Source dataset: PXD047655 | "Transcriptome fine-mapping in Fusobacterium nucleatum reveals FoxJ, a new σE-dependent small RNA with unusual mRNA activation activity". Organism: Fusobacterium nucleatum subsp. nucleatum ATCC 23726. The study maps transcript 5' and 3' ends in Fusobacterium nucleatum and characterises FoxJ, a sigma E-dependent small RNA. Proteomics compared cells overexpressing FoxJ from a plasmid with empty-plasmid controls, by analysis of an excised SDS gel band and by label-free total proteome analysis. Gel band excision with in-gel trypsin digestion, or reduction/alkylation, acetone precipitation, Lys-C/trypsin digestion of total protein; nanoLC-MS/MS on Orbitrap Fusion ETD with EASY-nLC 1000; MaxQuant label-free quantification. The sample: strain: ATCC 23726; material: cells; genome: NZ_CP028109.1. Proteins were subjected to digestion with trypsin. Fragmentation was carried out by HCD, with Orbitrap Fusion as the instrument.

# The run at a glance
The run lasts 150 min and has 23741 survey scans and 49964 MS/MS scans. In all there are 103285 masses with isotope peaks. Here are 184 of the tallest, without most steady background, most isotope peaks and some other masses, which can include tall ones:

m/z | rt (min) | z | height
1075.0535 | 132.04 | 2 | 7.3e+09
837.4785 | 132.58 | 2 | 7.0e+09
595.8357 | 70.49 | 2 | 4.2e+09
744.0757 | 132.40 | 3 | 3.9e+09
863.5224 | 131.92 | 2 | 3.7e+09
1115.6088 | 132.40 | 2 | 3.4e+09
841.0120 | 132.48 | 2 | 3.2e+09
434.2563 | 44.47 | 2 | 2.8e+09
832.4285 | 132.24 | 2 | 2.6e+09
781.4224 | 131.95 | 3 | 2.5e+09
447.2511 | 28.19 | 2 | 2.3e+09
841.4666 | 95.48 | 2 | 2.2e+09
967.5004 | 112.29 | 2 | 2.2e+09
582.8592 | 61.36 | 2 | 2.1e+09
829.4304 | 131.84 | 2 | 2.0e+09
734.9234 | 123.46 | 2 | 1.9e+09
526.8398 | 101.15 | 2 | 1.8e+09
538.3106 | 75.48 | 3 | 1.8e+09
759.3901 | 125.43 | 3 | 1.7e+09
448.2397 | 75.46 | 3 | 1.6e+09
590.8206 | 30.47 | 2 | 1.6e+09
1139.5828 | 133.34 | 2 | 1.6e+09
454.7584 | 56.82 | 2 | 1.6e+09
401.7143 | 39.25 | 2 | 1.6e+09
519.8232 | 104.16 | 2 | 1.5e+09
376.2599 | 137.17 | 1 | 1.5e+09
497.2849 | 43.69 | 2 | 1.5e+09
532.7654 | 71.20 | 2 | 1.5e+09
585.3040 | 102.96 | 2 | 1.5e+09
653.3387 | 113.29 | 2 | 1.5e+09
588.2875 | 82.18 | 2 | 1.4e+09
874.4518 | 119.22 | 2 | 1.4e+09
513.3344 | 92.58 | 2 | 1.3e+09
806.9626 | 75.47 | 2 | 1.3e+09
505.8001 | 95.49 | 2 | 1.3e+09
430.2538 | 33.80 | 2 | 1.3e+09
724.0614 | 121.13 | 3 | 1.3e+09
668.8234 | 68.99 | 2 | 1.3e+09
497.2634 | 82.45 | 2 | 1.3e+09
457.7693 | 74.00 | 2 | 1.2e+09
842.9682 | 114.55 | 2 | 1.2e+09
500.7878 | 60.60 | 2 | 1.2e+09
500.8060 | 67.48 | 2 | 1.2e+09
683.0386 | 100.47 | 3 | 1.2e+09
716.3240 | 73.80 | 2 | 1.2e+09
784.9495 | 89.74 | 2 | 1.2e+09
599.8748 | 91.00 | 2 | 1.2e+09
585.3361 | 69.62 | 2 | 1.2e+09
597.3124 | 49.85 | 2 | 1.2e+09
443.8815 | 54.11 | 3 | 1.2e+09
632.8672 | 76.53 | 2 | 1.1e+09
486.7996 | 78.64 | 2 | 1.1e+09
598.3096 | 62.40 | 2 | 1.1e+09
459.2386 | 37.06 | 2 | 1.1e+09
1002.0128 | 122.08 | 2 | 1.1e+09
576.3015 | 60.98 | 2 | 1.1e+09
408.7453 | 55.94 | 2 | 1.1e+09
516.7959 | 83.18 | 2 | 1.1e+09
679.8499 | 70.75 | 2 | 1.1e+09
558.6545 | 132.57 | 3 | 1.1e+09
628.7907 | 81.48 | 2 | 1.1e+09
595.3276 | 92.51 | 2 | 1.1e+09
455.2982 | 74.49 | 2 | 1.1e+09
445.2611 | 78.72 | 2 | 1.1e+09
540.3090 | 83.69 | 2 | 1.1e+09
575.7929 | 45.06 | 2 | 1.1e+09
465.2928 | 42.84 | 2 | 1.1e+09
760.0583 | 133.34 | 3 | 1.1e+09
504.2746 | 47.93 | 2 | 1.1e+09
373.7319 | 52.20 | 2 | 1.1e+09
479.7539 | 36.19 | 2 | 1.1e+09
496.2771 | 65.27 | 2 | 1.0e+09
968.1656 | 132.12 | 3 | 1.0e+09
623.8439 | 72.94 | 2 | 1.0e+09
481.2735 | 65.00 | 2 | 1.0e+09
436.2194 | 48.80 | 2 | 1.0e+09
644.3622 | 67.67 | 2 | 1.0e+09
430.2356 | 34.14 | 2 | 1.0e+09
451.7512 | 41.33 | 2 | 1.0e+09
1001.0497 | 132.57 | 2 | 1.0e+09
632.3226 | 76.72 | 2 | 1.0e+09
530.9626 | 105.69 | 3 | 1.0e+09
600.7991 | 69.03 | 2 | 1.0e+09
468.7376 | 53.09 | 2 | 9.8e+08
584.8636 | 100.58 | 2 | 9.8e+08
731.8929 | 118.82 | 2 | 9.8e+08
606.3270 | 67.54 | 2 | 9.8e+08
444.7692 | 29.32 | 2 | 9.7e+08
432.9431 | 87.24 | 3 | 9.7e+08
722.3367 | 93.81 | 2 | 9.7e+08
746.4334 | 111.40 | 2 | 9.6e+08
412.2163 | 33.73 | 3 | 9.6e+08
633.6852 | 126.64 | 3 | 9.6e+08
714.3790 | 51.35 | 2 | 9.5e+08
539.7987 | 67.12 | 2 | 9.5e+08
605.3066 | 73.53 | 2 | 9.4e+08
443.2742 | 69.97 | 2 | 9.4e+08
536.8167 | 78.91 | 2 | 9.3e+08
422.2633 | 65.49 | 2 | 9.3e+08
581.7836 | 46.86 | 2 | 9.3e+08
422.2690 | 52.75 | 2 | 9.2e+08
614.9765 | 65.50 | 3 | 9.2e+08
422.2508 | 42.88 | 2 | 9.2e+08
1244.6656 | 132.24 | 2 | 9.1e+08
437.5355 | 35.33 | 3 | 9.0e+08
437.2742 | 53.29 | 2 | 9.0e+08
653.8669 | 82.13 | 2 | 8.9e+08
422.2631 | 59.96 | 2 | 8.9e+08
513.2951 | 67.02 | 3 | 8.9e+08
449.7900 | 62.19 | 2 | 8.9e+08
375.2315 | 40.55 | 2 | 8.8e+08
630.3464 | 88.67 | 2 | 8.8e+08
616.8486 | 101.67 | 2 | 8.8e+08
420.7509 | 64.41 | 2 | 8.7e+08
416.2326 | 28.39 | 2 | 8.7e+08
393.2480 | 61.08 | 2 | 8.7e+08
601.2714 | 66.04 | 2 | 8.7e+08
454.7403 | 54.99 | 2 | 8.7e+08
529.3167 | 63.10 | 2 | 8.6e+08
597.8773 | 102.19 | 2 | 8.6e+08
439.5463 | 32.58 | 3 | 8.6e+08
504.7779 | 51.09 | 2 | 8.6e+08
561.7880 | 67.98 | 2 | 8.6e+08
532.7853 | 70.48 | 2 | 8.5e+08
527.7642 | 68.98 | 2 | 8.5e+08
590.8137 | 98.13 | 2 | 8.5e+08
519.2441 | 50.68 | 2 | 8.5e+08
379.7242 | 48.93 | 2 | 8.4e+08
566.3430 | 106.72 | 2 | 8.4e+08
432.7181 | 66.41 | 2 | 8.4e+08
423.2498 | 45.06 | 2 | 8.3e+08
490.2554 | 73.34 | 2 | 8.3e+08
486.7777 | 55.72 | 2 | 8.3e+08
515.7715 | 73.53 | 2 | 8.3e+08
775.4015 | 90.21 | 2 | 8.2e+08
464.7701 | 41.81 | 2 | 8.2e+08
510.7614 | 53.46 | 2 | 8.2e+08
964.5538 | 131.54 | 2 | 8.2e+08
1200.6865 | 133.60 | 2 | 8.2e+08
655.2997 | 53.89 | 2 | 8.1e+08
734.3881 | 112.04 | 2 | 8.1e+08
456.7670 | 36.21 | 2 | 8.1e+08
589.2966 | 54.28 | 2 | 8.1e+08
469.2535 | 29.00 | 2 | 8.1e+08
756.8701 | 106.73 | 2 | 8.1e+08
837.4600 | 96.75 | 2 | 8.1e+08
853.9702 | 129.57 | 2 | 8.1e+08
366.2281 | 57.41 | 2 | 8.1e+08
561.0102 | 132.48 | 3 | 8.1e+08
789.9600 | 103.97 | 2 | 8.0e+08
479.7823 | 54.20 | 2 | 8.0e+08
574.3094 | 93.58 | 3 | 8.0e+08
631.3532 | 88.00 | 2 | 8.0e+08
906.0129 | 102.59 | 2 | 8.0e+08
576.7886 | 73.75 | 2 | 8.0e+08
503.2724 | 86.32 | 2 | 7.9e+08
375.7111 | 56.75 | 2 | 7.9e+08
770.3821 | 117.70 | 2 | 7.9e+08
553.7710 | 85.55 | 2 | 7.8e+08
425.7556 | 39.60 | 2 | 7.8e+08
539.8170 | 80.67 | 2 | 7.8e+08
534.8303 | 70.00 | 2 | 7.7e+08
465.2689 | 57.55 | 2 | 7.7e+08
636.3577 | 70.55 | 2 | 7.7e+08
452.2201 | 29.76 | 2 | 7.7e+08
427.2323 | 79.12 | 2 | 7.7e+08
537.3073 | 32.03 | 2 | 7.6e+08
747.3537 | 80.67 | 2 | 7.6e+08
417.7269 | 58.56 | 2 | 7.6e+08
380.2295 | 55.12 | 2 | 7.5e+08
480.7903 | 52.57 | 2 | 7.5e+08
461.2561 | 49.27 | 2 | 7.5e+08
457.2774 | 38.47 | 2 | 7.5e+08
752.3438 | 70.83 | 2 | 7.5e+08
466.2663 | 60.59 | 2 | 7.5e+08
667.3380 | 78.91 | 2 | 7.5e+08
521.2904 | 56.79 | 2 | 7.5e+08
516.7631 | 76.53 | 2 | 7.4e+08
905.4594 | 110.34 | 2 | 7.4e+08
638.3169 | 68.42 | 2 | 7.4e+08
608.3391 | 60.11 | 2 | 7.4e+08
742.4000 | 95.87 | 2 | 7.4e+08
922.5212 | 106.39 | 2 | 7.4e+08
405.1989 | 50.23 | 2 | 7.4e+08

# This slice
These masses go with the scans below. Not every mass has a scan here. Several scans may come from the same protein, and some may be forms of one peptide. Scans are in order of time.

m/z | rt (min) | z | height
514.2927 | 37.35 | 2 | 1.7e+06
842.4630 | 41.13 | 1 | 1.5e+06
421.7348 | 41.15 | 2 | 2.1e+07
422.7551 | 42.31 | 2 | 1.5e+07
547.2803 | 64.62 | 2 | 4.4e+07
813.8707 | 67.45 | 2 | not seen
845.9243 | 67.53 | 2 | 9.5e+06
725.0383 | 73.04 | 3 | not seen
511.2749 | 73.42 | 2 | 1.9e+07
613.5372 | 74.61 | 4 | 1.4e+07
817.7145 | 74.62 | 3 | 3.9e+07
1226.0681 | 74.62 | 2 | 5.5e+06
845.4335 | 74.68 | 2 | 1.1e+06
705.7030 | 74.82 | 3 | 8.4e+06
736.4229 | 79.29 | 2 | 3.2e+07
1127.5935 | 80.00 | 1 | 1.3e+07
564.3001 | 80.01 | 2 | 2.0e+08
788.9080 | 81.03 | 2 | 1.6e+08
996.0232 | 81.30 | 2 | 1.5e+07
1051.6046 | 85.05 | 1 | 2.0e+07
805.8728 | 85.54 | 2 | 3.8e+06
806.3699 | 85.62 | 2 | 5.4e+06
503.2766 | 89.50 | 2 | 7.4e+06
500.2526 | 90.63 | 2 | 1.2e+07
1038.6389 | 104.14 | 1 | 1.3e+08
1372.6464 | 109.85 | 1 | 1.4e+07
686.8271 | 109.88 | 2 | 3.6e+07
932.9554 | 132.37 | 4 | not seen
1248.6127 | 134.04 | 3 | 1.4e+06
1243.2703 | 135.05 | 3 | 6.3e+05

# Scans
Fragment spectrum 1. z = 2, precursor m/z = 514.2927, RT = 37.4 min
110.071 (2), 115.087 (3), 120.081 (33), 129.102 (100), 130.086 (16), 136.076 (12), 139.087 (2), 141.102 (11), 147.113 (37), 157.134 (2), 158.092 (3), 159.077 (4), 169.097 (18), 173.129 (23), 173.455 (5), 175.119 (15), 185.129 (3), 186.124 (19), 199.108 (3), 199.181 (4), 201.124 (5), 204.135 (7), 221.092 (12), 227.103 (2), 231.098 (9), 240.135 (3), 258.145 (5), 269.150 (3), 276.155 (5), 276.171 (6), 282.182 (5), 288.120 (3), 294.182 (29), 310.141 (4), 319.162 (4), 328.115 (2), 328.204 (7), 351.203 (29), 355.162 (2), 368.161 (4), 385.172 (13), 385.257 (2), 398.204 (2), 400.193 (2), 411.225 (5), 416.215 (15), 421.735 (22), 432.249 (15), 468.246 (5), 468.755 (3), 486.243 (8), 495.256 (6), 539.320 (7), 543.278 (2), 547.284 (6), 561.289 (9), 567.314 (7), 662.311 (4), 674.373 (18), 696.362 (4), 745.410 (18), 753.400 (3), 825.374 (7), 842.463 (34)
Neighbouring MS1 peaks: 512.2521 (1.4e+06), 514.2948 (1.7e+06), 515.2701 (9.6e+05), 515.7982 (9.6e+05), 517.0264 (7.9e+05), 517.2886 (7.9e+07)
Assignments:
147.113: y1 +K
276.155: y2 +E
432.249: y4 +GV
561.289: y5 +E
674.373: y6 +L
745.410: y7 +A
842.463: y8 +P
421.735: y8²⁺
186.124: b2 +GK
129.102: y1-H2O
130.086: y1-NH3
258.145: y2-H2O
543.278: y5-H2O
169.097: b2-NH3
282.182: int(PAL)
411.225: int(PALE)
468.246: int(PALEG)
567.314: int(PALEGV)
Best candidate: GKPALEGVEK (99%)

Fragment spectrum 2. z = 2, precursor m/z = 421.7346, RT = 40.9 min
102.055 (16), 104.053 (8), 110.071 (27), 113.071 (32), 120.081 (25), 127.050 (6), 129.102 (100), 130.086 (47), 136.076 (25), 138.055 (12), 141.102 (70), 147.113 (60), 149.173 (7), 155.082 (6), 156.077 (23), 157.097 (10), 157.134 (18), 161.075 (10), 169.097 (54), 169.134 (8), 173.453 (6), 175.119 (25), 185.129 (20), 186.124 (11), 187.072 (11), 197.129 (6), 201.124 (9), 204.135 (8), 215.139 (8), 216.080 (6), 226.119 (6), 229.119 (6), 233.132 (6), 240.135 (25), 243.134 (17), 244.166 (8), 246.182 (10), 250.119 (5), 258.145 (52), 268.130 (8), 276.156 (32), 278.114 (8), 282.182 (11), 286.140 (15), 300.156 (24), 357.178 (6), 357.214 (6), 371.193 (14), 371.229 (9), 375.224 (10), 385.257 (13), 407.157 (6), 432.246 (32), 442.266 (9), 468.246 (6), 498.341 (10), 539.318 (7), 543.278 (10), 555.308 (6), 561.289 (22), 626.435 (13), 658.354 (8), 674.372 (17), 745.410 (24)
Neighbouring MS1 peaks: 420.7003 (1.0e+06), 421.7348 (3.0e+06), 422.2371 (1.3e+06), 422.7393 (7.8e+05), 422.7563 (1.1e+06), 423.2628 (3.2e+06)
Against scan 1, this peptide measures about 185.12 Da lighter. Shared peaks include scan 1's y1, y2, y4, y5, y6 and y7.
Assignments:
147.113: y1 +K
276.156: y2 +E
375.224: y3 +V
432.246: y4 +G
561.289: y5 +E
674.372: y6 +L
745.410: y7 +A
169.097: b2 +PA
282.182: b3 +L
468.246: b5 +EG
129.102: y1-H2O
130.086: y1-NH3
258.145: y2-H2O
357.214: y3-H2O
543.278: y5-H2O
141.102: a2
268.130: int(EGV-H2O)
286.140: int(EGV)
300.156: int(LEG)
371.193: int(ALEG)
102.055: imm(E)
Best candidate: PALEGVEK (99%)

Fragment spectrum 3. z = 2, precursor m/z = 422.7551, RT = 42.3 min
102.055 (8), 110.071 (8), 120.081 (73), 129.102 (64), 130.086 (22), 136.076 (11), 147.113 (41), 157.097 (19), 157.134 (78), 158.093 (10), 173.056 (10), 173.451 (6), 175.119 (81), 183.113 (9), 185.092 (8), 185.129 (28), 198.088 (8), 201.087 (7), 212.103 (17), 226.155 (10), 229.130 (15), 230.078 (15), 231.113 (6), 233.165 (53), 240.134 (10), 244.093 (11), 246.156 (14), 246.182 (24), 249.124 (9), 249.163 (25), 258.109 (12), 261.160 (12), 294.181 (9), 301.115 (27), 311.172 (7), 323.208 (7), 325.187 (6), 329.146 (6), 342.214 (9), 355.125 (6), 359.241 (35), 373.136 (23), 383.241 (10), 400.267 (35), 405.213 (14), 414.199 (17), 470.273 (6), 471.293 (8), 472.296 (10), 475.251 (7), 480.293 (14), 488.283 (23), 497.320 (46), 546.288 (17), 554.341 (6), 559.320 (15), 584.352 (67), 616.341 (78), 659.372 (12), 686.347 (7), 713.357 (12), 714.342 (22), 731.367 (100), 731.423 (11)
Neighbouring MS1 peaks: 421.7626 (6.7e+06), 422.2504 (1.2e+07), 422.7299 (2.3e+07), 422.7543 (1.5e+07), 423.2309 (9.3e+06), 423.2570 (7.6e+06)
Assignments:
175.119: y1 +R
400.267: y3 +PK
497.320: y4 +P
249.163: y4²⁺
584.352: y5 +S
731.423: y6 +F
261.160: b2 +LF
158.093: y1-NH3
383.241: y3-NH3
480.293: y4-NH3
233.165: a2
323.208: int(PPK)
120.081: imm(F)
Best candidate: LFSPPKR (90%)

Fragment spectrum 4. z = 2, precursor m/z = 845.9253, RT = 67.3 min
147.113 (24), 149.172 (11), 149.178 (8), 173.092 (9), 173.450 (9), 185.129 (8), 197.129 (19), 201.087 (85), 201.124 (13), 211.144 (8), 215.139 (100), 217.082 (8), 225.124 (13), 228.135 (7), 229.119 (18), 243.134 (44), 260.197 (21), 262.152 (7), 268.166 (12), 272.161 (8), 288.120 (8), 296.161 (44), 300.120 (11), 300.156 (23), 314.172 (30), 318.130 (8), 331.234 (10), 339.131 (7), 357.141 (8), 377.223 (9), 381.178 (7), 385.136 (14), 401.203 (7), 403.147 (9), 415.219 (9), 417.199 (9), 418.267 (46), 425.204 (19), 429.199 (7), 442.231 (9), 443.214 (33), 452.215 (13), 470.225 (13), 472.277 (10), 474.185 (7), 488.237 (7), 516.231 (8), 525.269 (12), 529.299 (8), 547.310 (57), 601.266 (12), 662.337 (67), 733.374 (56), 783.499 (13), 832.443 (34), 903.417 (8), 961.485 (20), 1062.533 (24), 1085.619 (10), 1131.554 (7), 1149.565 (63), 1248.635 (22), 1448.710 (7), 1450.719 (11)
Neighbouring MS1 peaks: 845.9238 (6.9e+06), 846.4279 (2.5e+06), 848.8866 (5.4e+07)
Assignments:
147.113: y1 +K
260.197: y2 +I
331.234: y3 +A
418.267: y4 +S
547.310: y5 +E
662.337: y6 +N(+0.98)
733.374: y7 +A
832.443: y8 +V
961.485: y9 +E
1062.533: y10 +T
1149.565: y11 +S
1248.635: y12 +V
1448.710: y14 +AE
243.134: b2 +EI
314.172: b3 +A
443.214: b4 +E
529.299: y5-H2O
1131.554: y11-H2O
225.124: b2-H2O
296.161: b3-H2O
425.204: b4-H2O
215.139: a2
415.219: a4
173.092: int(AE-CO)
185.129: int(IA)
201.087: int(AE)
201.124: int(EV-CO)
217.082: int(ES)
229.119: int(EV)
272.161: int(SAI)
288.120: int(ESA)
300.120: int(STE-H2O)
300.156: int(AEV)
318.130: int(STE)
401.203: int(TEVA)
403.147: int(AN(+0.98)ES)
417.199: int(EVST)
Best candidate: EIAEVSTEVAN(+0.98)ESAIK (99%)

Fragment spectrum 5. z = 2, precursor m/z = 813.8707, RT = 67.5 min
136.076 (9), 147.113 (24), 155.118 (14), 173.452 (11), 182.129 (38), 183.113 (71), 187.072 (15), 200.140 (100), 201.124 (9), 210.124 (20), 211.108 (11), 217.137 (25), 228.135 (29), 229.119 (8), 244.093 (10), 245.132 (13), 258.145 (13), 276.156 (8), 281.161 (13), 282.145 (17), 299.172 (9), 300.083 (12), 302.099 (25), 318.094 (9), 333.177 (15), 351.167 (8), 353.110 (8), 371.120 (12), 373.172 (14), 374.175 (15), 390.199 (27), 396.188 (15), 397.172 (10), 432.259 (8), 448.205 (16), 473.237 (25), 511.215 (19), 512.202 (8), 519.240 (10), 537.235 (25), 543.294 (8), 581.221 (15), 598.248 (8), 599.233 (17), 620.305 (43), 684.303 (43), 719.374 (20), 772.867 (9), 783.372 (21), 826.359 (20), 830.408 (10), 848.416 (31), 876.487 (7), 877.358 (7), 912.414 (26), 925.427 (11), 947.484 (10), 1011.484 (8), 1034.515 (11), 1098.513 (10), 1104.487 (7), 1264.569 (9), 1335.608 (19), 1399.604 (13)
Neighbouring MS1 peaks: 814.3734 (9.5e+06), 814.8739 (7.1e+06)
Assignments:
147.113: y1 +K
276.156: y2 +E
390.199: y3 +N
537.235: y4 +M(+15.99)
684.303: y5 +F
783.372: y6 +V
912.414: y7 +E
1011.484: y8 +V
1098.513: y9 +S
1399.604: y12 +ADD
228.135: b2 +QV
299.172: b3 +A
258.145: y2-H2O
373.172: y3-NH3
473.237: y4-CH4SO
620.305: y5-CH4SO
719.374: y6-CH4SO
848.416: y7-CH4SO
947.484: y8-CH4SO
1034.515: y9-CH4SO
1264.569: y11-CH4SO
1335.608: y12-CH4SO
210.124: b2-H2O
211.108: b2-NH3
281.161: b3-H2O
282.145: b3-NH3
396.188: b4-H2O
397.172: b4-NH3
511.215: b5-H2O
512.202: b5-NH3
598.248: b6-H2O
599.233: b6-NH3
826.359: b8-H2O
925.427: b9-H2O
200.140: a2
187.072: int(AD)
201.124: int(VE-CO)
229.119: int(VE)
244.093: int(NE)
300.083: int(DDS-H2O)
302.099: int(ADD)
318.094: int(DDS)
Best candidate: QVADDSVEVFM(+15.99)NEK (99%)

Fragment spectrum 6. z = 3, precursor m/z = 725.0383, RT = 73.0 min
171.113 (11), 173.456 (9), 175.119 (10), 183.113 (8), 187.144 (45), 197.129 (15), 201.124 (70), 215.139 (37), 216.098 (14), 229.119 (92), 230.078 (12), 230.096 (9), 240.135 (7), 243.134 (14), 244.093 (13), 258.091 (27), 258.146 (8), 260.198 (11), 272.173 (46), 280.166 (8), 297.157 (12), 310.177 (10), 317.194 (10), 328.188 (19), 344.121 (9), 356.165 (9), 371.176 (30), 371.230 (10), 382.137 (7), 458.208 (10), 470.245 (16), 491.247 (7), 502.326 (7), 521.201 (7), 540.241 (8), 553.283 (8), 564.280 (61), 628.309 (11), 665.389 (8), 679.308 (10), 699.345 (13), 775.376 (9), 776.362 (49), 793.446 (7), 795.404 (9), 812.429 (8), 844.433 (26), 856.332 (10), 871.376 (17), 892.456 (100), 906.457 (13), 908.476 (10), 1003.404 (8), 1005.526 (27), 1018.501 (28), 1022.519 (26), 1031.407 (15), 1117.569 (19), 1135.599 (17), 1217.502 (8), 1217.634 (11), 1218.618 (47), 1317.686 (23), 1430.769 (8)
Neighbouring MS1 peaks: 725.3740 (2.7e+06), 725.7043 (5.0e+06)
Assignments:
175.119: y1 +R
272.173: y2 +P
564.280: y4 +YE
679.308: y5 +N(+0.98)
776.362: y6 +P
1018.501: y8 +NK
1117.569: y9 +V
1218.618: y10 +T
1317.686: y11 +V
1430.769: y12 +L
844.433: y14²⁺ +PC(+57.02)
229.119: b2 +VE
328.188: b3 +V
310.177: b3-H2O
201.124: a2
171.113: int(VA)
230.096: int(PC(+57.02)-CO)
240.135: int(VAS-H2O)
258.091: int(PC(+57.02))
258.146: int(VAS)
371.176: int(PC(+57.02)L)
458.208: int(SPC(+57.02)L)
470.245: int(PC(+57.02)LV)
Best candidate: VEVASPC(+57.02)LVTVNKPN(+0.98)YEPR (70%); else VEVASPC(+57.02)IVTVNKPN(+0.98)YEPR (25%)
Leucine and isoleucine cannot be told apart here.

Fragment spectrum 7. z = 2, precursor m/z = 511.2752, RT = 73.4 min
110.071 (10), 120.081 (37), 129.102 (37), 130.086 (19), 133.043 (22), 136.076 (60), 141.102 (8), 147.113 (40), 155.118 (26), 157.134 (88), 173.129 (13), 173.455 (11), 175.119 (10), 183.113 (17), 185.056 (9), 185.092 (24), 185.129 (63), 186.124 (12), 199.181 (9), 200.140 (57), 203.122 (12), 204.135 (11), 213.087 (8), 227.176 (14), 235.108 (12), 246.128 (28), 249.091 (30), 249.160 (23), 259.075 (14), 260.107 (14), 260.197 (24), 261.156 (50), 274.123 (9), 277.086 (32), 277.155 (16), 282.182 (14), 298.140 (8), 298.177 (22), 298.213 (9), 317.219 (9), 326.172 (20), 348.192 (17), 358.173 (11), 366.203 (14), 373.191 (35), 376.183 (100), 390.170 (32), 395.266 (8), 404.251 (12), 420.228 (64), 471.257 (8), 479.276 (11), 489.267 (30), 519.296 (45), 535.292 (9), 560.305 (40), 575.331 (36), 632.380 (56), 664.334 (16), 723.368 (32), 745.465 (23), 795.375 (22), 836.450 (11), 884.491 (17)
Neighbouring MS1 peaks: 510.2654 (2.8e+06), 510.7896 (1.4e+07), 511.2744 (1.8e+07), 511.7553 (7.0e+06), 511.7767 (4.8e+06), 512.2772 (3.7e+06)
Assignments:
147.113: y1 +K
260.197: y2 +I
420.228: y3 +C(+57.02)
519.296: y4 +V
632.380: y5 +L
745.465: y6 +I
277.086: b2 +M(+15.99)E
390.170: b3 +I
129.102: y1-H2O
130.086: y1-NH3
213.087: b2-CH4SO
259.075: b2-H2O
326.172: b3-CH4SO
249.091: a2
479.276: p-CH4SO²⁺
373.191: int(LVC(+57.02))
133.043: imm(C(cam))
Best candidate: M(+15.99)EILVC(+57.02)IK (99%)
Apparently also in the isolation window: NLMEMSGIK/2 at m/z 511.75, with y3 317.219, y4 404.251, y5 535.292, y6 664.334, y7 795.375

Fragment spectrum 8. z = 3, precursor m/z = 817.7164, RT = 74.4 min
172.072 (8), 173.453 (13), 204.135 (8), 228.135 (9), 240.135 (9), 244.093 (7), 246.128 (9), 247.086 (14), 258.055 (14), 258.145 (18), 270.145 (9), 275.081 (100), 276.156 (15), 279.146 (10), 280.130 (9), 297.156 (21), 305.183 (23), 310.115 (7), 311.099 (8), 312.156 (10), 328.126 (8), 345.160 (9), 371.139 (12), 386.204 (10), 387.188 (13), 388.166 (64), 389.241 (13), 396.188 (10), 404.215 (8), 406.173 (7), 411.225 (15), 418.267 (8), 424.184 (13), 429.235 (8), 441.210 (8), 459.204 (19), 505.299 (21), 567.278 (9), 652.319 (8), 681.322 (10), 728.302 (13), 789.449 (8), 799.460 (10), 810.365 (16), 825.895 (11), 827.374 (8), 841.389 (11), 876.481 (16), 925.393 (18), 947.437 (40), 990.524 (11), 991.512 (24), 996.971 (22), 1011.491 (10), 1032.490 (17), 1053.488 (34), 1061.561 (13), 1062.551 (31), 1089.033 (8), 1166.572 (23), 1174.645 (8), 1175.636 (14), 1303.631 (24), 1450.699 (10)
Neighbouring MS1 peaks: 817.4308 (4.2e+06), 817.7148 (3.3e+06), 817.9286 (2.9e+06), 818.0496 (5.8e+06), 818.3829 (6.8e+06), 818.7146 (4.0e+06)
Assignments:
276.156: y2 +EK
404.215: y3 +Q
567.278: y4 +Y
681.322: y5 +N
810.365: y6 +E
925.393: y7 +D
1053.488: y8 +K
1166.572: y9 +I
1303.631: y10 +H
652.319: y10²⁺
1450.699: y11 +F
825.895: y13²⁺ +EA
947.437: y16²⁺ +GAD
996.971: y17²⁺ +V
1032.490: y18²⁺ +A
1089.033: y19²⁺ +L
275.081: b2 +NC(+57.02)
388.166: b3 +L
459.204: b4 +A
258.145: y2-H2O
386.204: y3-H2O
387.188: y3-NH3
258.055: b2-NH3
371.139: b3-NH3
247.086: a2
228.135: int(AVG)
244.093: int(EN)
345.160: int(C(+57.02)LA)
406.173: int(NYQ)
Best candidate: NC(+57.02)LAVGADEAFHIKDENYQEK (99%)
Apparently also in the isolation window: GNSSLLANSGNISITGK/2 at m/z 816.93, with b2 172.072, y2 204.135, y3 305.183, y4 418.267, y5 505.299, y8 789.449, y9 876.481, y10 990.524, y11 1061.561, y12 1174.645

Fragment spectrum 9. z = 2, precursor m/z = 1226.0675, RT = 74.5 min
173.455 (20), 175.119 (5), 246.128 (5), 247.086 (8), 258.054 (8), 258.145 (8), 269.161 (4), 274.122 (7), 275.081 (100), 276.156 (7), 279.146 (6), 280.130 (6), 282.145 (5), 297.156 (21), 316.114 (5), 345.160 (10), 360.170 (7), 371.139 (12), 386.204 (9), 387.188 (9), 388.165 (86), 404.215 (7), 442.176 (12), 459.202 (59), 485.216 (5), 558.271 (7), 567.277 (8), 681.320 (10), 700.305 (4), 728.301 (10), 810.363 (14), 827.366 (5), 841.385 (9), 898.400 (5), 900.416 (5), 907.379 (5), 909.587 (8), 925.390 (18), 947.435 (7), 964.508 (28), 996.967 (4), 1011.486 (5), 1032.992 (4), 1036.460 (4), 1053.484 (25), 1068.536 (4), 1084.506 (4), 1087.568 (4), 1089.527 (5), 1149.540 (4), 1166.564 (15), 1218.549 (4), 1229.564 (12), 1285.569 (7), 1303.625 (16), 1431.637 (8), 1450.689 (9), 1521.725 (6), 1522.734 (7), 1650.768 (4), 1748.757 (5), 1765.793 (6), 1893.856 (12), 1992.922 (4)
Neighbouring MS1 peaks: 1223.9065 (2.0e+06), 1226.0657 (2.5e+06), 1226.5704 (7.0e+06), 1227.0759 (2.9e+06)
Same neutral mass as scan 8, in a different charge state and at about the same time. The peaks in common include scan 8's y6, y7, y8, y9, y10, y11, y16²⁺ and y17²⁺.
Assignments:
276.156: y2 +EK
404.215: y3 +Q
567.277: y4 +Y
681.320: y5 +N
810.363: y6 +E
925.390: y7 +D
1053.484: y8 +K
1166.564: y9 +I
1303.625: y10 +H
1450.689: y11 +F
1521.725: y12 +A
1650.768: y13 +E
1765.793: y14 +D
1893.856: y16 +GA
947.435: y16²⁺
1992.922: y17 +V
996.967: y17²⁺
275.081: b2 +NC(+57.02)
388.165: b3 +L
459.202: b4 +A
558.271: b5 +V
1285.569: b12
258.145: y2-H2O
386.204: y3-H2O
387.188: y3-NH3
907.379: y7-H2O
1036.460: y8-NH3
1149.540: y9-NH3
1748.757: y14-NH3
258.054: b2-NH3
371.139: b3-NH3
442.176: b4-NH3
247.086: a2
360.170: a3
246.128: int(C(+57.02)L-CO)
274.122: int(C(+57.02)L)
316.114: int(ADE)
345.160: int(C(+57.02)LA)
485.216: int(EAFH)
1522.734: y12 M+1
Best candidate: NC(+57.02)LAVGADEAFHIKDENYQEK (99%)

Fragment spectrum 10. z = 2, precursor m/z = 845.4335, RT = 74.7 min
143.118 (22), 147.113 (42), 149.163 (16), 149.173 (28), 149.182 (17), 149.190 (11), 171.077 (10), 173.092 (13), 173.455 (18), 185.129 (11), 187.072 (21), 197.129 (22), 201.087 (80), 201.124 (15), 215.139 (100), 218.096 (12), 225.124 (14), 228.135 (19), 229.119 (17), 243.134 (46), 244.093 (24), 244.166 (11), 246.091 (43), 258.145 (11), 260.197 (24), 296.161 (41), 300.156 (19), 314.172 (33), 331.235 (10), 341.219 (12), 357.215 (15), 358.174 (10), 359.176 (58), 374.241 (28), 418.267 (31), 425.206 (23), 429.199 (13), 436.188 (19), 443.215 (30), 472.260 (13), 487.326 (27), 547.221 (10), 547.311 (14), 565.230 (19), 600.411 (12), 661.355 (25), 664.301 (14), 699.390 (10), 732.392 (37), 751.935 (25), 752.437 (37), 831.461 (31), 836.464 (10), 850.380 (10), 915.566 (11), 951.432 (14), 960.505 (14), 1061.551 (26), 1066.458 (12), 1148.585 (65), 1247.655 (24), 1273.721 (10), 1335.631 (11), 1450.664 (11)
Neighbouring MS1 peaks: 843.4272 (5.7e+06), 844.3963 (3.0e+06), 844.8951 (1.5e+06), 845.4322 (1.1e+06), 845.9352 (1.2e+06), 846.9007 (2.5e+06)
Against scan 4, the neutral mass is about 0.98 Da lighter. Recurring here: that scan's b2, b3, b4, y1, y2, y3, y4 and y5. Shifted by that mass: scan 4's y6 to 661.355, y7 to 732.392, y8 to 831.461, y9 to 960.505, y10 to 1061.551.
Assignments:
147.113: y1 +K
260.197: y2 +I
331.235: y3 +A
418.267: y4 +S
547.311: y5 +E
661.355: y6 +N
732.392: y7 +A
831.461: y8 +V
960.505: y9 +E
1061.551: y10 +T
1148.585: y11 +S
1247.655: y12 +V
243.134: b2 +EI
314.172: b3 +A
443.215: b4 +E
225.124: b2-H2O
296.161: b3-H2O
425.206: b4-H2O
215.139: a2
173.092: int(AE-CO)
185.129: int(IA)
201.087: int(AE)
201.124: int(EV-CO)
229.119: int(EV)
244.093: int(NE)
300.156: int(AEV)
Best candidate: EIAEVSTEVANESAIK (99%)

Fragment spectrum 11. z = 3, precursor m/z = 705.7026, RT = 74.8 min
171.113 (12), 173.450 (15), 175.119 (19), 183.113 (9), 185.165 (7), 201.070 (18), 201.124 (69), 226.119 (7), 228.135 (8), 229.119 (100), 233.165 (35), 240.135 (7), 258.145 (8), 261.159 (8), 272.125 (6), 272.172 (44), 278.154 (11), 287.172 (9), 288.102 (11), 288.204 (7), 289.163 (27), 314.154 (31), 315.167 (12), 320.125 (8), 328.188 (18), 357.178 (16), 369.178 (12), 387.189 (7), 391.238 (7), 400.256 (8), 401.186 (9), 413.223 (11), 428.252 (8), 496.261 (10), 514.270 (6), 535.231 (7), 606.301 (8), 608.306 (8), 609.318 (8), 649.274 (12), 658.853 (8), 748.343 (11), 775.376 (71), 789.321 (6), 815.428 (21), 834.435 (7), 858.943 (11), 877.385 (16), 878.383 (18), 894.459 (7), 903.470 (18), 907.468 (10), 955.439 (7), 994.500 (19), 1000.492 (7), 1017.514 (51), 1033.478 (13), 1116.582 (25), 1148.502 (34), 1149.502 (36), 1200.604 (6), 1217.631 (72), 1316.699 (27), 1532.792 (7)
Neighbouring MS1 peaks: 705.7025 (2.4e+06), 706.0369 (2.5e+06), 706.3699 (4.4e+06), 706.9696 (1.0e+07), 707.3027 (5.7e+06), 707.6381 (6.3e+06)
Assignments:
175.119: y1 +R
272.172: y2 +P
775.376: y6
903.470: y7 +K
1017.514: y8 +N
1116.582: y9 +V
1217.631: y10 +T
609.318: y10²⁺
1316.699: y11 +V
658.853: y11²⁺
1532.792: y13 +CL
815.428: y14²⁺ +P
858.943: y15²⁺ +S
894.459: y16²⁺ +A
229.119: b2 +VE
328.188: b3 +V
1000.492: y8-NH3
1200.604: y10-NH3
201.124: a2
171.113: int(VA)
201.070: int(PC)
240.135: int(VAS-H2O)
258.145: int(VAS)
288.102: int(SPC)
314.154: int(PCL)
315.167: int(TVN)
387.189: int(EVAS)
401.186: int(SPCL)
413.223: int(PCLV)
514.270: int(PCLVT)
Best candidate: VEVASPCLVTVNKPNYEPR (70%); else VEVASPCIVTVNKPNYEPR (25%)
Leucine and isoleucine cannot be told apart here.

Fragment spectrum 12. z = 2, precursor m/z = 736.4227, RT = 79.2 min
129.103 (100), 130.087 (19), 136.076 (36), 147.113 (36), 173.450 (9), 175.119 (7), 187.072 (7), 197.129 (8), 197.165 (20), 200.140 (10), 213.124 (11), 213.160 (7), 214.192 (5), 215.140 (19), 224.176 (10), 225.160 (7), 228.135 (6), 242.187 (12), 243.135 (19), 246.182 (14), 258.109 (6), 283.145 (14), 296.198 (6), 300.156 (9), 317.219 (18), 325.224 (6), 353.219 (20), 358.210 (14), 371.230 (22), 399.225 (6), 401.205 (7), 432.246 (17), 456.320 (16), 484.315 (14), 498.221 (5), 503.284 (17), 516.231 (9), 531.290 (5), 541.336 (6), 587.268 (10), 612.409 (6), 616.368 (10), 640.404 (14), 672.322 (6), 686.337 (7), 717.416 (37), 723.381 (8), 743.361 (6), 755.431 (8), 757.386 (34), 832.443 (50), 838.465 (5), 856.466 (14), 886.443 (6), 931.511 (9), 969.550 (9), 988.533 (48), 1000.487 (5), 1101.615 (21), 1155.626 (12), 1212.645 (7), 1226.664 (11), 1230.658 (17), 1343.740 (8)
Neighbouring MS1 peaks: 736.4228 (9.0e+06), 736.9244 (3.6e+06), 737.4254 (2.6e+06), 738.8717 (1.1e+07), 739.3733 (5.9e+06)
Assignments:
147.113: y1 +K
503.284: y4 +ENL
832.443: y7 +ELS
399.225: b4
640.404: b6 +KI
1212.645: b11
129.103: y1-H2O
130.087: y1-NH3
242.187: a3
371.230: a4
612.409: a6
Best candidate: GLVEKIELSENLK (70%); else GLVEKIESLENLK (5%); else KIIESDSDVKLPK (5%)

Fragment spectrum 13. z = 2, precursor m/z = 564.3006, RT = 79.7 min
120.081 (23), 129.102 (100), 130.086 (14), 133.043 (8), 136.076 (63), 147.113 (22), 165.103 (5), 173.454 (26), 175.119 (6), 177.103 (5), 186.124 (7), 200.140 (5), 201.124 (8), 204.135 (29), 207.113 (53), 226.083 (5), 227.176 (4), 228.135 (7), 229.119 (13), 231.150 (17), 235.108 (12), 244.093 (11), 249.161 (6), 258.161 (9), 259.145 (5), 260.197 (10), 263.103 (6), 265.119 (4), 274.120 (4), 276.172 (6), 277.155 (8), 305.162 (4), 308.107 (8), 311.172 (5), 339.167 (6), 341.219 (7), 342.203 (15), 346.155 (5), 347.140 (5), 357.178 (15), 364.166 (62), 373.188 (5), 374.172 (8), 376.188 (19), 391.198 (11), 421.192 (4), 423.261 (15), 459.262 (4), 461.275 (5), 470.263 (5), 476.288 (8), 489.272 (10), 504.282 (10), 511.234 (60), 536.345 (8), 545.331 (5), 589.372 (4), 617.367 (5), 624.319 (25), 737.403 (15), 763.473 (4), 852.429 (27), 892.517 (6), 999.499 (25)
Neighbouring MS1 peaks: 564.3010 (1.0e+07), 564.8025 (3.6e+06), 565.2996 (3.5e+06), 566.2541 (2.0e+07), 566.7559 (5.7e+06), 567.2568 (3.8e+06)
Assignments:
147.113: y1 +K
204.135: y2 +G
364.166: y3 +C(+57.02)
511.234: y4 +F
624.319: y5 +I
737.403: y6 +I
852.429: y7 +D
999.499: y8 +F
276.172: b2 +KF
391.198: b3 +D
504.282: b4 +I
617.367: b5 +I
129.102: y1-H2O
130.086: y1-NH3
186.124: y2-H2O
346.155: y3-H2O
347.140: y3-NH3
258.161: b2-H2O
259.145: b2-NH3
373.188: b3-H2O
374.172: b3-NH3
476.288: a4
589.372: a5
342.203: int(DII)
376.188: int(FDI)
421.192: int(IFC(+57.02))
489.272: int(FDII)
120.081: imm(F)
133.043: imm(C(cam))
Best candidate: KFDIIFC(+57.02)GK (99%)

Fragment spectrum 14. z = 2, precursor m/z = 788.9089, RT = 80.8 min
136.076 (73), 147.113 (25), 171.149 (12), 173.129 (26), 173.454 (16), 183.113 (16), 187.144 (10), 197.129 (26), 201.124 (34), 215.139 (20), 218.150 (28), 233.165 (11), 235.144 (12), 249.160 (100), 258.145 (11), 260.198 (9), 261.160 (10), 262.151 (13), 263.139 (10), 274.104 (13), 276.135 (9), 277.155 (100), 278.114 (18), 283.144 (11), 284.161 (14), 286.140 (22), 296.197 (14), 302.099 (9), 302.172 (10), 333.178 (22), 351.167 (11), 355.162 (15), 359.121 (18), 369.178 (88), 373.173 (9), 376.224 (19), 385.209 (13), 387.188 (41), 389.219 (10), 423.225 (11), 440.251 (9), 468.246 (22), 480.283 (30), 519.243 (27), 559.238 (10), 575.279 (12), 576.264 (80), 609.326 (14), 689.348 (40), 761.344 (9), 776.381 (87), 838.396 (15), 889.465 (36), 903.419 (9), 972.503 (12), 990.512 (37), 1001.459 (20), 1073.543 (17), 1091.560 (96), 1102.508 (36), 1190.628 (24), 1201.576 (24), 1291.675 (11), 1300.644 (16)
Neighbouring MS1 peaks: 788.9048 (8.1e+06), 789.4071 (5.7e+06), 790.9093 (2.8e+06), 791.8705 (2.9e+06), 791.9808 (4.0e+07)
Assignments:
147.113: y1 +K
218.150: y2 +A
333.178: y3 +D
519.243: y5 +GE
576.264: y6 +G
689.348: y7 +L
776.381: y8 +S
889.465: y9 +L
990.512: y10 +T
1091.560: y11 +T
1190.628: y12 +V
1291.675: y13 +T
286.140: b3 +GDI
387.188: b4 +T
201.124: y2-NH3
559.238: y6-NH3
972.503: y10-H2O
1073.543: y11-H2O
369.178: b4-H2O
468.246: b5-H2O
258.145: a3
187.144: int(IT-CO)
197.129: int(IT-H2O)
215.139: int(IT)
284.161: int(TVT-H2O)
302.099: int(GED)
302.172: int(TVT)
359.121: int(GGED)
Best candidate: GDITVTTLSLGGEDAK (99%)

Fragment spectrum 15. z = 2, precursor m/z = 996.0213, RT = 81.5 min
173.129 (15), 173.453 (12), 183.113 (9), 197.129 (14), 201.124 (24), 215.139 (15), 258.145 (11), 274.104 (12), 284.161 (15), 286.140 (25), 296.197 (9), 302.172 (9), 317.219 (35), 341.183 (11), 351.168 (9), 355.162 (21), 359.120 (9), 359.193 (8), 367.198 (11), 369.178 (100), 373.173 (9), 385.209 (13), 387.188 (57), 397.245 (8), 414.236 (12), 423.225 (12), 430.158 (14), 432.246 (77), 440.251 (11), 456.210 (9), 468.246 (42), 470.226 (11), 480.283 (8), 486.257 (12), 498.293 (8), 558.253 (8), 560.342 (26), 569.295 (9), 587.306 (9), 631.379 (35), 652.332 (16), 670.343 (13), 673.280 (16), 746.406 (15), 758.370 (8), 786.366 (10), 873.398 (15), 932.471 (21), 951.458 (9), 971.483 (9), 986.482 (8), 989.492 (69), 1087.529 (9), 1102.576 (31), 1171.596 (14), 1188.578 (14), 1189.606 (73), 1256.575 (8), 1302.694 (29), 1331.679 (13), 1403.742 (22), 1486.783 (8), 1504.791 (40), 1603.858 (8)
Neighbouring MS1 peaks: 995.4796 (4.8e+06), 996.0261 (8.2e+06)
Assignments:
317.219: y3 +GLK
432.246: y4 +N(+0.98)
560.342: y5 +K
631.379: y6 +A
746.406: y7 +D
932.471: y9 +GE
989.492: y10 +G
1102.576: y11 +L
1189.606: y12 +S
1302.694: y13 +L
1403.742: y14 +T
1504.791: y15 +T
1603.858: y16 +V
286.140: b3 +GDI
387.188: b4 +T
486.257: b5 +V
587.306: b6 +T
414.236: y4-H2O
971.483: y10-H2O
1171.596: y12-H2O
1486.783: y15-H2O
369.178: b4-H2O
468.246: b5-H2O
569.295: b6-H2O
670.343: b7-H2O
258.145: a3
359.193: a4
173.129: int(TV-CO)
183.113: int(TV-H2O)
197.129: int(IT-H2O)
201.124: int(TV)
215.139: int(IT)
284.161: int(TVT-H2O)
302.172: int(TVT)
359.120: int(GGED)
Best candidate: GDITVTTLSLGGEDAKN(+0.98)GLK via the M+1 peak (75%)

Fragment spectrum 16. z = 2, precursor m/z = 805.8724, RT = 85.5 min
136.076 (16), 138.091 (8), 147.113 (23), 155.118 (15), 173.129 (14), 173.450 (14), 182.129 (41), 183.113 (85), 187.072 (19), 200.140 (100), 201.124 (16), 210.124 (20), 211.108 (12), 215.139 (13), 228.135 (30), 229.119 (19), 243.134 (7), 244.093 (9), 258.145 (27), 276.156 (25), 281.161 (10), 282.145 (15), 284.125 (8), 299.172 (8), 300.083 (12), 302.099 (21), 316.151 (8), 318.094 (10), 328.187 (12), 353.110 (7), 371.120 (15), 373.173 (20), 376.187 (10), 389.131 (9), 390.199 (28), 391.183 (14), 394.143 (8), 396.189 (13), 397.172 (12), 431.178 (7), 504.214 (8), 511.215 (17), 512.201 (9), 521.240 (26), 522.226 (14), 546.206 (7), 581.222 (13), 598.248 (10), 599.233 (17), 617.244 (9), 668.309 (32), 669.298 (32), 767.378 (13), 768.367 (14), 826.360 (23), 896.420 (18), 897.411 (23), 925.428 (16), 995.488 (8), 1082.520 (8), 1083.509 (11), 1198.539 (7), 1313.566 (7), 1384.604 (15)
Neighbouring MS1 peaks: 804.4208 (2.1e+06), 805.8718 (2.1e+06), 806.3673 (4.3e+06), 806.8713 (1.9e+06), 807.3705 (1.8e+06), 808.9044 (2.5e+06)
Against scan 5, this peptide measures about 16.00 Da lighter. The peaks in common include scan 5's b2, b3, y1, y2 and y3. Shifted by that mass: scan 5's y4 to 521.240, y5 to 668.309, y6 to 767.378, y7 to 896.420, y8 to 995.488.
Assignments:
147.113: y1 +K
276.156: y2 +E
390.199: y3 +N
521.240: y4 +M
668.309: y5 +F
767.378: y6 +V
896.420: y7 +E
995.488: y8 +V
1082.520: y9 +S
228.135: b2 +QV
299.172: b3 +A
258.145: y2-H2O
373.173: y3-NH3
504.214: y4-NH3
210.124: b2-H2O
211.108: b2-NH3
281.161: b3-H2O
282.145: b3-NH3
396.189: b4-H2O
397.172: b4-NH3
511.215: b5-H2O
512.201: b5-NH3
598.248: b6-H2O
599.233: b6-NH3
826.360: b8-H2O
925.428: b9-H2O
200.140: a2
187.072: int(AD)
201.124: int(VE-CO)
229.119: int(VE)
244.093: int(NE)
300.083: int(DDS-H2O)
302.099: int(ADD)
316.151: int(SVE)
318.094: int(DDS)
328.187: int(VEV)
376.187: int(EVF)
389.131: int(ADDS)
431.178: int(DSVE)
Best candidate: QVADDSVEVFMNEK (99%)

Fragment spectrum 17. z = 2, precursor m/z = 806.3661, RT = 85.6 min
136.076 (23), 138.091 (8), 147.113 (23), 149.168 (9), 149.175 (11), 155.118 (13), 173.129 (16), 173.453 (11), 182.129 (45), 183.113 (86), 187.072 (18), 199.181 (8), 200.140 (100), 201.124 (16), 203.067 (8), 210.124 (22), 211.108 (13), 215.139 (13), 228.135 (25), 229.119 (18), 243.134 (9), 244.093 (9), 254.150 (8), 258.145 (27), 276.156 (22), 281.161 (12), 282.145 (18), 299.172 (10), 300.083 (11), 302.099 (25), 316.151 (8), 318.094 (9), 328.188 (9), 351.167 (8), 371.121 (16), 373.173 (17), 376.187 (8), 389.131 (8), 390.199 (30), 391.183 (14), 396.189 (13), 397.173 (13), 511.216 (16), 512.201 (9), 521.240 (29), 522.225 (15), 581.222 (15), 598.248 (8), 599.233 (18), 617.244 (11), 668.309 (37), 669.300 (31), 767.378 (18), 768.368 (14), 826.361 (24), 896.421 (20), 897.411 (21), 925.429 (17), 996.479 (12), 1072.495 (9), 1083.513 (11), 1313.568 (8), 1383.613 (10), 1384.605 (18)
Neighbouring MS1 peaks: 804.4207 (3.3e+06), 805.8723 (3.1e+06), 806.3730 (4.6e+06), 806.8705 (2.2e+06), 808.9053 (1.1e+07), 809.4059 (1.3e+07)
Relative to scan 16, the neutral mass is about 0.99 Da heavier. The peaks in common include scan 16's b2, b3, y1 and y2. Shifted by that mass: that scan's y3 to 391.183, y4 to 522.225, y5 to 669.300, y6 to 768.368, y7 to 897.411.
Assignments:
147.113: y1 +K
276.156: y2 +E
391.183: y3 +N(+0.98)
522.225: y4 +M
669.300: y5 +F
768.368: y6 +V
897.411: y7 +E
996.479: y8 +V
1083.513: y9 +S
1313.568: y11 +DD
1384.605: y12 +A
228.135: b2 +QV
299.172: b3 +A
258.145: y2-H2O
373.173: y3-H2O
210.124: b2-H2O
211.108: b2-NH3
281.161: b3-H2O
282.145: b3-NH3
396.189: b4-H2O
397.173: b4-NH3
511.216: b5-H2O
512.201: b5-NH3
598.248: b6-H2O
599.233: b6-NH3
826.361: b8-H2O
925.429: b9-H2O
1072.495: b10-H2O
200.140: a2
187.072: int(AD)
201.124: int(VE-CO)
203.067: int(DS)
229.119: int(VE)
300.083: int(DDS-H2O)
302.099: int(ADD)
316.151: int(SVE)
318.094: int(DDS)
328.188: int(VEV)
376.187: int(EVF)
389.131: int(ADDS)
Best candidate: QVADDSVEVFMN(+0.98)EK (98%)

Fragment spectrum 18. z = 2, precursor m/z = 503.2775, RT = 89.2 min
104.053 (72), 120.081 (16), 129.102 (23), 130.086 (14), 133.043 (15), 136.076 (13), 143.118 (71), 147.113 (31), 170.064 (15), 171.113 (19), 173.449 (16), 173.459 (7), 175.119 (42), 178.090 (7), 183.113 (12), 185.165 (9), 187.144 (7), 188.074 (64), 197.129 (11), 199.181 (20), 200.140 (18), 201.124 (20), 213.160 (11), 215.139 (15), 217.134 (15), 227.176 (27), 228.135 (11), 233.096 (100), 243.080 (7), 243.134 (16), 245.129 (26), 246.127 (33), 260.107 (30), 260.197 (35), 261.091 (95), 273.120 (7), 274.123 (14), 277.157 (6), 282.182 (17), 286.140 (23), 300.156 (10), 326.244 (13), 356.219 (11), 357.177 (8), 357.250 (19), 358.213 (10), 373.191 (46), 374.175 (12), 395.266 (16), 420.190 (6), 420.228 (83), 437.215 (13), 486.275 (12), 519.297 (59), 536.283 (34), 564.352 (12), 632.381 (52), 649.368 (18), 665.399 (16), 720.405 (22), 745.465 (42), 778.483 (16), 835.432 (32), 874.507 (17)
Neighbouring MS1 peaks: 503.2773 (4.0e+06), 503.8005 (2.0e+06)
Against scan 7, this peptide measures about 16.00 Da lighter. Shared peaks include that scan's y1, y2, y3, y4, y5 and y6. Shifted by that mass: scan 7's b2 to 261.091, b3 to 374.175.
Assignments:
147.113: y1 +K
260.197: y2 +I
420.228: y3 +C(+57.02)
519.297: y4 +V
632.381: y5 +L
745.465: y6 +I
874.507: y7 +E
261.091: b2 +ME
374.175: b3 +I
129.102: y1-H2O
130.086: y1-NH3
243.080: b2-H2O
233.096: a2
326.244: int(ILV)
356.219: int(EIL)
373.191: int(LVC(+57.02))
486.275: int(ILVC(+57.02))
104.053: imm(M)
133.043: imm(C(cam))
Best candidate: MEILVC(+57.02)IK (99%)

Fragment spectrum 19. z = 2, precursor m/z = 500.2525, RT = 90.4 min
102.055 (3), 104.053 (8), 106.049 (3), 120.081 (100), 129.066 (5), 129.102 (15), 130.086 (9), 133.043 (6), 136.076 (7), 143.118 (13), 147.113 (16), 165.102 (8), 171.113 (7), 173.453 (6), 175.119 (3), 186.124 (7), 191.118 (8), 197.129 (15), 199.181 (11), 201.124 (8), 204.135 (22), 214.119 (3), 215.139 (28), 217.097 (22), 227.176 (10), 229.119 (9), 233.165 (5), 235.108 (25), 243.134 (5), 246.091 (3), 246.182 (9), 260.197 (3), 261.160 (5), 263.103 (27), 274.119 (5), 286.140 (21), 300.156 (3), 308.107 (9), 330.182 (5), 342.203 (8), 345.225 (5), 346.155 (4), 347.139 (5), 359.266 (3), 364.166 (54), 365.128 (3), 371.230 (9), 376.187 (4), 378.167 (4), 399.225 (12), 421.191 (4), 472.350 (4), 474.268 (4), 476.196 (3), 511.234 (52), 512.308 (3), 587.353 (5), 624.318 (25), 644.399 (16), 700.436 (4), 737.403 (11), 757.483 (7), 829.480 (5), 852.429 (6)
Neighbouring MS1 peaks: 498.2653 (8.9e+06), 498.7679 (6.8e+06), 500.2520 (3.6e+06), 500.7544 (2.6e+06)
Against scan 13, this peptide measures about 128.10 Da lighter. Shared peaks include that scan's y1, y2, y3, y4, y5, y6 and y7. Moved by the same mass: scan 13's b3 to 263.103 (b2 here), b4 to 376.187 (b3 here).
Assignments:
147.113: y1 +K
204.135: y2 +G
364.166: y3 +C(+57.02)
511.234: y4 +F
624.318: y5 +I
737.403: y6 +I
852.429: y7 +D
263.103: b2 +FD
376.187: b3 +I
129.102: y1-H2O
130.086: y1-NH3
186.124: y2-H2O
346.155: y3-H2O
347.139: y3-NH3
235.108: a2
199.181: int(II-CO)
201.124: int(DI-CO)
227.176: int(II)
229.119: int(DI)
233.165: int(IF-CO)
261.160: int(IF)
308.107: int(FC(+57.02))
342.203: int(DII)
365.128: int(FC(+57.02)G)
421.191: int(IFC(+57.02))
120.081: imm(F)
133.043: imm(C(cam))
Best candidate: FDIIFC(+57.02)GK (99%)

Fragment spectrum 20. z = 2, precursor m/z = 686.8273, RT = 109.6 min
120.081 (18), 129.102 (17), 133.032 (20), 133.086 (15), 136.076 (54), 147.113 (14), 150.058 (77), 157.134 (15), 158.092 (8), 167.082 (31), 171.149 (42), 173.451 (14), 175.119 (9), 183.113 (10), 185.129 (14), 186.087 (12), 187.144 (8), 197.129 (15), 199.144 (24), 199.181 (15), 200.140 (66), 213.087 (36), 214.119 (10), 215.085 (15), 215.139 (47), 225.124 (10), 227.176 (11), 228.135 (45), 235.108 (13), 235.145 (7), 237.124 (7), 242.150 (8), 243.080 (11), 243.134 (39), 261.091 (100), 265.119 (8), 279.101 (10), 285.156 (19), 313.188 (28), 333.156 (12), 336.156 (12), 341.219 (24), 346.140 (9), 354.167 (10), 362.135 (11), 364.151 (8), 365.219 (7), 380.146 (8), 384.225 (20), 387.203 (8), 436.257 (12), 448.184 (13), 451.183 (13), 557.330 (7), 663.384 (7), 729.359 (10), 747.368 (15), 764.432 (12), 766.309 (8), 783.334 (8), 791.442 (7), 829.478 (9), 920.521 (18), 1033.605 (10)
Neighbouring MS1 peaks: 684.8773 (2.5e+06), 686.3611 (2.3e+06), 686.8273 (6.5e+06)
Assignments:
150.058: y1 +M
279.101: y2 +E
199.144: b2 +VV
313.188: b3 +N
384.225: b4 +A
747.368: b7 +FDT
261.091: y2-H2O
729.359: b7-H2O
171.149: a2
285.156: int(VNA)
333.156: int(NAF)
336.156: int(TYA)
346.140: int(FDT-H2O)
362.135: int(DTY-H2O)
364.151: int(FDT)
380.146: int(DTY)
448.184: int(NAFD)
451.183: int(DTYA)
120.081: imm(F)
136.076: imm(Y)
Best candidate: VVNAFDTYALEM (99%)

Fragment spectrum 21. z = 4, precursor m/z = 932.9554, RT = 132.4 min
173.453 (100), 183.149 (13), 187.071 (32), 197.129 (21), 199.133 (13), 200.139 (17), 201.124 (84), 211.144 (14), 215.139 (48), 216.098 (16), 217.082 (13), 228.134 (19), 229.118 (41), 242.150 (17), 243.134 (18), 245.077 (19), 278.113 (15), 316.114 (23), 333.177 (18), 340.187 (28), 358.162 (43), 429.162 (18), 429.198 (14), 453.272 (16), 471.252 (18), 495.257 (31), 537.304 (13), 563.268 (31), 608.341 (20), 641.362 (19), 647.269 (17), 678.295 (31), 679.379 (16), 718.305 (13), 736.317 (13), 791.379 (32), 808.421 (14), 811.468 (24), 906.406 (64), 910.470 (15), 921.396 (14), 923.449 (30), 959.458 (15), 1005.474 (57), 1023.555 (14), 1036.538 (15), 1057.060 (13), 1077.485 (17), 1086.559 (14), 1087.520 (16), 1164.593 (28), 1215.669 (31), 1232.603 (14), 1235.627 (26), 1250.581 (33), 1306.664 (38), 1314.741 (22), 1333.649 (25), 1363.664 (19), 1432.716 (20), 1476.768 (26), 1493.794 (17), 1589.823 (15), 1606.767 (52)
Assignments:
333.177: y3 +GEK
563.268: y5 +TE
678.295: y6 +D
791.379: y7 +I
906.406: y8 +D
1005.474: y9 +V
1232.603: y11 +NL
1333.649: y12 +T
1432.716: y13 +V
736.317: b7
921.396: b9 +GQ
1077.485: b11 +VG
429.162: b4-H2O
647.269: b6-H2O
718.305: b7-H2O
316.114: int(ADE)
358.162: int(DEL)
429.198: int(LADE)
Best candidate: ETTDFAAGQVGIMLADELNYGVVTNLVDIDTEGEK via the M+1 peak (85%)

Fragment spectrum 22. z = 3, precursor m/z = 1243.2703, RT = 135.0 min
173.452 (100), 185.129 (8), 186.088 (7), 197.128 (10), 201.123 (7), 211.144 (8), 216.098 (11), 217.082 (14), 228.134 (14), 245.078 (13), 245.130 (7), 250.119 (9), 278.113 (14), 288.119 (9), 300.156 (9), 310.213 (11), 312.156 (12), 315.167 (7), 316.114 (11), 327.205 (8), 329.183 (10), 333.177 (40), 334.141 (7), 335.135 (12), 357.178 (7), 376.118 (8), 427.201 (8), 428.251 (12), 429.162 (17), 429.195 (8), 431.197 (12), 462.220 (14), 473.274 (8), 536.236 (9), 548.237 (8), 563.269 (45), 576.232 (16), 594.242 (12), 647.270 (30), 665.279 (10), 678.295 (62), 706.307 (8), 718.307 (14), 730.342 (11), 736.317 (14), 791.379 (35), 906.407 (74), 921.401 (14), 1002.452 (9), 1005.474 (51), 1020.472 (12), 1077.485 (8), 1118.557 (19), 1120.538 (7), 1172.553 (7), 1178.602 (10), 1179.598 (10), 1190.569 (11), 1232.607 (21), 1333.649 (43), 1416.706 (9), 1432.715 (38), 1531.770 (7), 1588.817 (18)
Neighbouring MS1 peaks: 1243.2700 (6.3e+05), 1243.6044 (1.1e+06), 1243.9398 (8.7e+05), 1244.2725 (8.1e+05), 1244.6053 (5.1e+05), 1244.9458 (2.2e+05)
Assignments:
333.177: y3 +GEK
462.220: y4 +E
563.269: y5 +T
678.295: y6 +D
791.379: y7 +I
906.407: y8 +D
1005.474: y9 +V
1118.557: y10 +L
1232.607: y11 +N
1333.649: y12 +T
1432.715: y13 +V
1588.817: y15 +GV
594.242: b5
665.279: b6 +A
736.317: b7 +A
921.401: b9 +GQ
1020.472: b10 +V
1077.485: b11 +G
1190.569: b12 +I
315.167: y3-H2O
429.162: b4-H2O
576.232: b5-H2O
647.270: b6-H2O
718.307: b7-H2O
1002.452: b10-H2O
1172.553: b12-H2O
185.129: int(LA)
186.088: int(GQ)
201.123: int(VT)
216.098: int(TN)
217.082: int(TD)
228.134: int(QV)
245.078: int(DE)
245.130: int(IM)
250.119: int(NY-CO)
278.113: int(NY)
288.119: int(TEG)
300.156: int(LAD)
316.114: int(ADE)
327.205: int(NLV)
329.183: int(TNL)
334.141: int(DFA)
335.135: int(NYG)
357.178: int(ELN)
428.251: int(VTNL)
431.197: int(MLAD)
Best candidate: ETTDFAAGQVGIMLADELNYGVVTNLVDIDTEGEK (99%)

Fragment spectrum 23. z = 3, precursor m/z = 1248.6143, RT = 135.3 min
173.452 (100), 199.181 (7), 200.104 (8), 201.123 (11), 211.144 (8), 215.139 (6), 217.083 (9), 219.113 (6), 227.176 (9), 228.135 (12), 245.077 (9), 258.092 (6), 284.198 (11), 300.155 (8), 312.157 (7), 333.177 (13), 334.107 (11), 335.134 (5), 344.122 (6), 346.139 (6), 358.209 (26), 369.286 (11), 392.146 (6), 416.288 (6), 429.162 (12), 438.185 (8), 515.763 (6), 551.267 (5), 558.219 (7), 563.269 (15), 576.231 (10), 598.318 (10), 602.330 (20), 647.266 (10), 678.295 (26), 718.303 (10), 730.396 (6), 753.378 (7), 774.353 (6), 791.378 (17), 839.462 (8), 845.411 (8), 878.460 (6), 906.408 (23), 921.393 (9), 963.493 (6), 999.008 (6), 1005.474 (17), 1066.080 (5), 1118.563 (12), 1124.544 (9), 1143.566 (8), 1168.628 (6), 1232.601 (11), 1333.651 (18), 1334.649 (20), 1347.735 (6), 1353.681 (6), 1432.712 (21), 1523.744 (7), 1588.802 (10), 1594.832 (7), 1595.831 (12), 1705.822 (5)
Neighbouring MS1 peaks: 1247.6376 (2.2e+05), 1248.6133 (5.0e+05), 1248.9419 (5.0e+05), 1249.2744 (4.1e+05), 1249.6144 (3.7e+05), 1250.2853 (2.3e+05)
Against scan 22, the neutral mass is about 16.03 Da heavier. Shared peaks include scan 22's y7, y8, y9, y10, y11, y12, y13 and y15.
Assignments:
333.177: y3 +GEK
563.269: y5 +TE
678.295: y6 +D
791.378: y7 +I
906.408: y8 +D
1005.474: y9 +V
1118.563: y10 +L
1232.601: y11 +N
1333.651: y12 +T
1432.712: y13 +V
1588.802: y15 +GV
921.393: b9
774.353: y7-NH3
551.267: y10-NH3²⁺
429.162: b4-H2O
576.231: b5-H2O
647.266: b6-H2O
718.303: b7-H2O
200.104: int(AAG)
300.155: int(LAD)
335.134: int(NYG)
1334.649: y12 M+1
Best candidate: ETTDFAAGQVGIM(+15.99)LADELNYGVVTNLVDIDTEGEK (90%)

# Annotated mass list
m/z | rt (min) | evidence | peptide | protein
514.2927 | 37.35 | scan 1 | GKPALEGVEK | etfB
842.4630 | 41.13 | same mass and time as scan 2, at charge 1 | PALEGVEK | etfB
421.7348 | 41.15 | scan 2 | PALEGVEK | etfB
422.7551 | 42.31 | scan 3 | LFSPPKR | etfB
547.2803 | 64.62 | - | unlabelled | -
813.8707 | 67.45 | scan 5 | QVADDSVEVFM(+15.99)NEK | etfB
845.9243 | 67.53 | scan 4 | EIAEVSTEVAN(+0.98)ESAIK | etfB
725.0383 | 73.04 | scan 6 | VEVASPC(+57.02)LVTVNKPN(+0.98)YEPR (I or L uncertain) | etfB
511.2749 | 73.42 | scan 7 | M(+15.99)EILVC(+57.02)IK | etfB
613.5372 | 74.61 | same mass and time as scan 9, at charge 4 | NC(+57.02)LAVGADEAFHIKDENYQEK | etfB
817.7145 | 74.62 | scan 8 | NC(+57.02)LAVGADEAFHIKDENYQEK | etfB
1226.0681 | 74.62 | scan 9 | NC(+57.02)LAVGADEAFHIKDENYQEK | etfB
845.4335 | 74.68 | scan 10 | EIAEVSTEVANESAIK | etfB
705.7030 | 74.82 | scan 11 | VEVASPCLVTVNKPNYEPR (I or L uncertain) | etfB
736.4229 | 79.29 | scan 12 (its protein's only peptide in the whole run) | GLVEKIELSENLK (uncertain) | DUF479 domain-containing protein (A0A3P1VWI8), if the peptide is right (rests on one peptide)
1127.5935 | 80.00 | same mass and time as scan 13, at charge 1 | KFDIIFC(+57.02)GK | etfB
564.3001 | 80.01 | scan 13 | KFDIIFC(+57.02)GK | etfB
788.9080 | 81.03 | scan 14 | GDITVTTLSLGGEDAK | etfB
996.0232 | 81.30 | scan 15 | GDITVTTLSLGGEDAKN(+0.98)GLK via the M+1 peak (uncertain) | etfB, if the peptide is right
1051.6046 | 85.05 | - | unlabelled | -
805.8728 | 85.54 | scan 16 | QVADDSVEVFMNEK | etfB
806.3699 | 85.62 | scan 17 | QVADDSVEVFMN(+0.98)EK | etfB
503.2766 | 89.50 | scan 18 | MEILVC(+57.02)IK | etfB
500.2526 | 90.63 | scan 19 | FDIIFC(+57.02)GK | etfB
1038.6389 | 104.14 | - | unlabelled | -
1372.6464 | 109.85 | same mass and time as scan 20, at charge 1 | VVNAFDTYALEM | etfB
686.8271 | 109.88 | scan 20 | VVNAFDTYALEM | etfB
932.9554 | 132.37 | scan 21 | ETTDFAAGQVGIMLADELNYGVVTNLVDIDTEGEK via the M+1 peak | etfB
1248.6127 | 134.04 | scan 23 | ETTDFAAGQVGIM(+15.99)LADELNYGVVTNLVDIDTEGEK | etfB
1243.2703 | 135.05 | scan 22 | ETTDFAAGQVGIMLADELNYGVVTNLVDIDTEGEK | etfB

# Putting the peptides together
- Scans 1, 2, 3, 4, 5, 6, 7, 8, 9, 10, 11, 13, 14, 16, 17, 18, 19, 20, 21, 22 and 23: 13 peptides of Electron transfer flavoprotein subunit beta (etfB, D5REL2). These scans cover residues 1-22, 24-45, 54-69, 74-94, 117-160, 174-192, 206-221 and 225-231 of its 259 residues. Scan 15 may belong here too.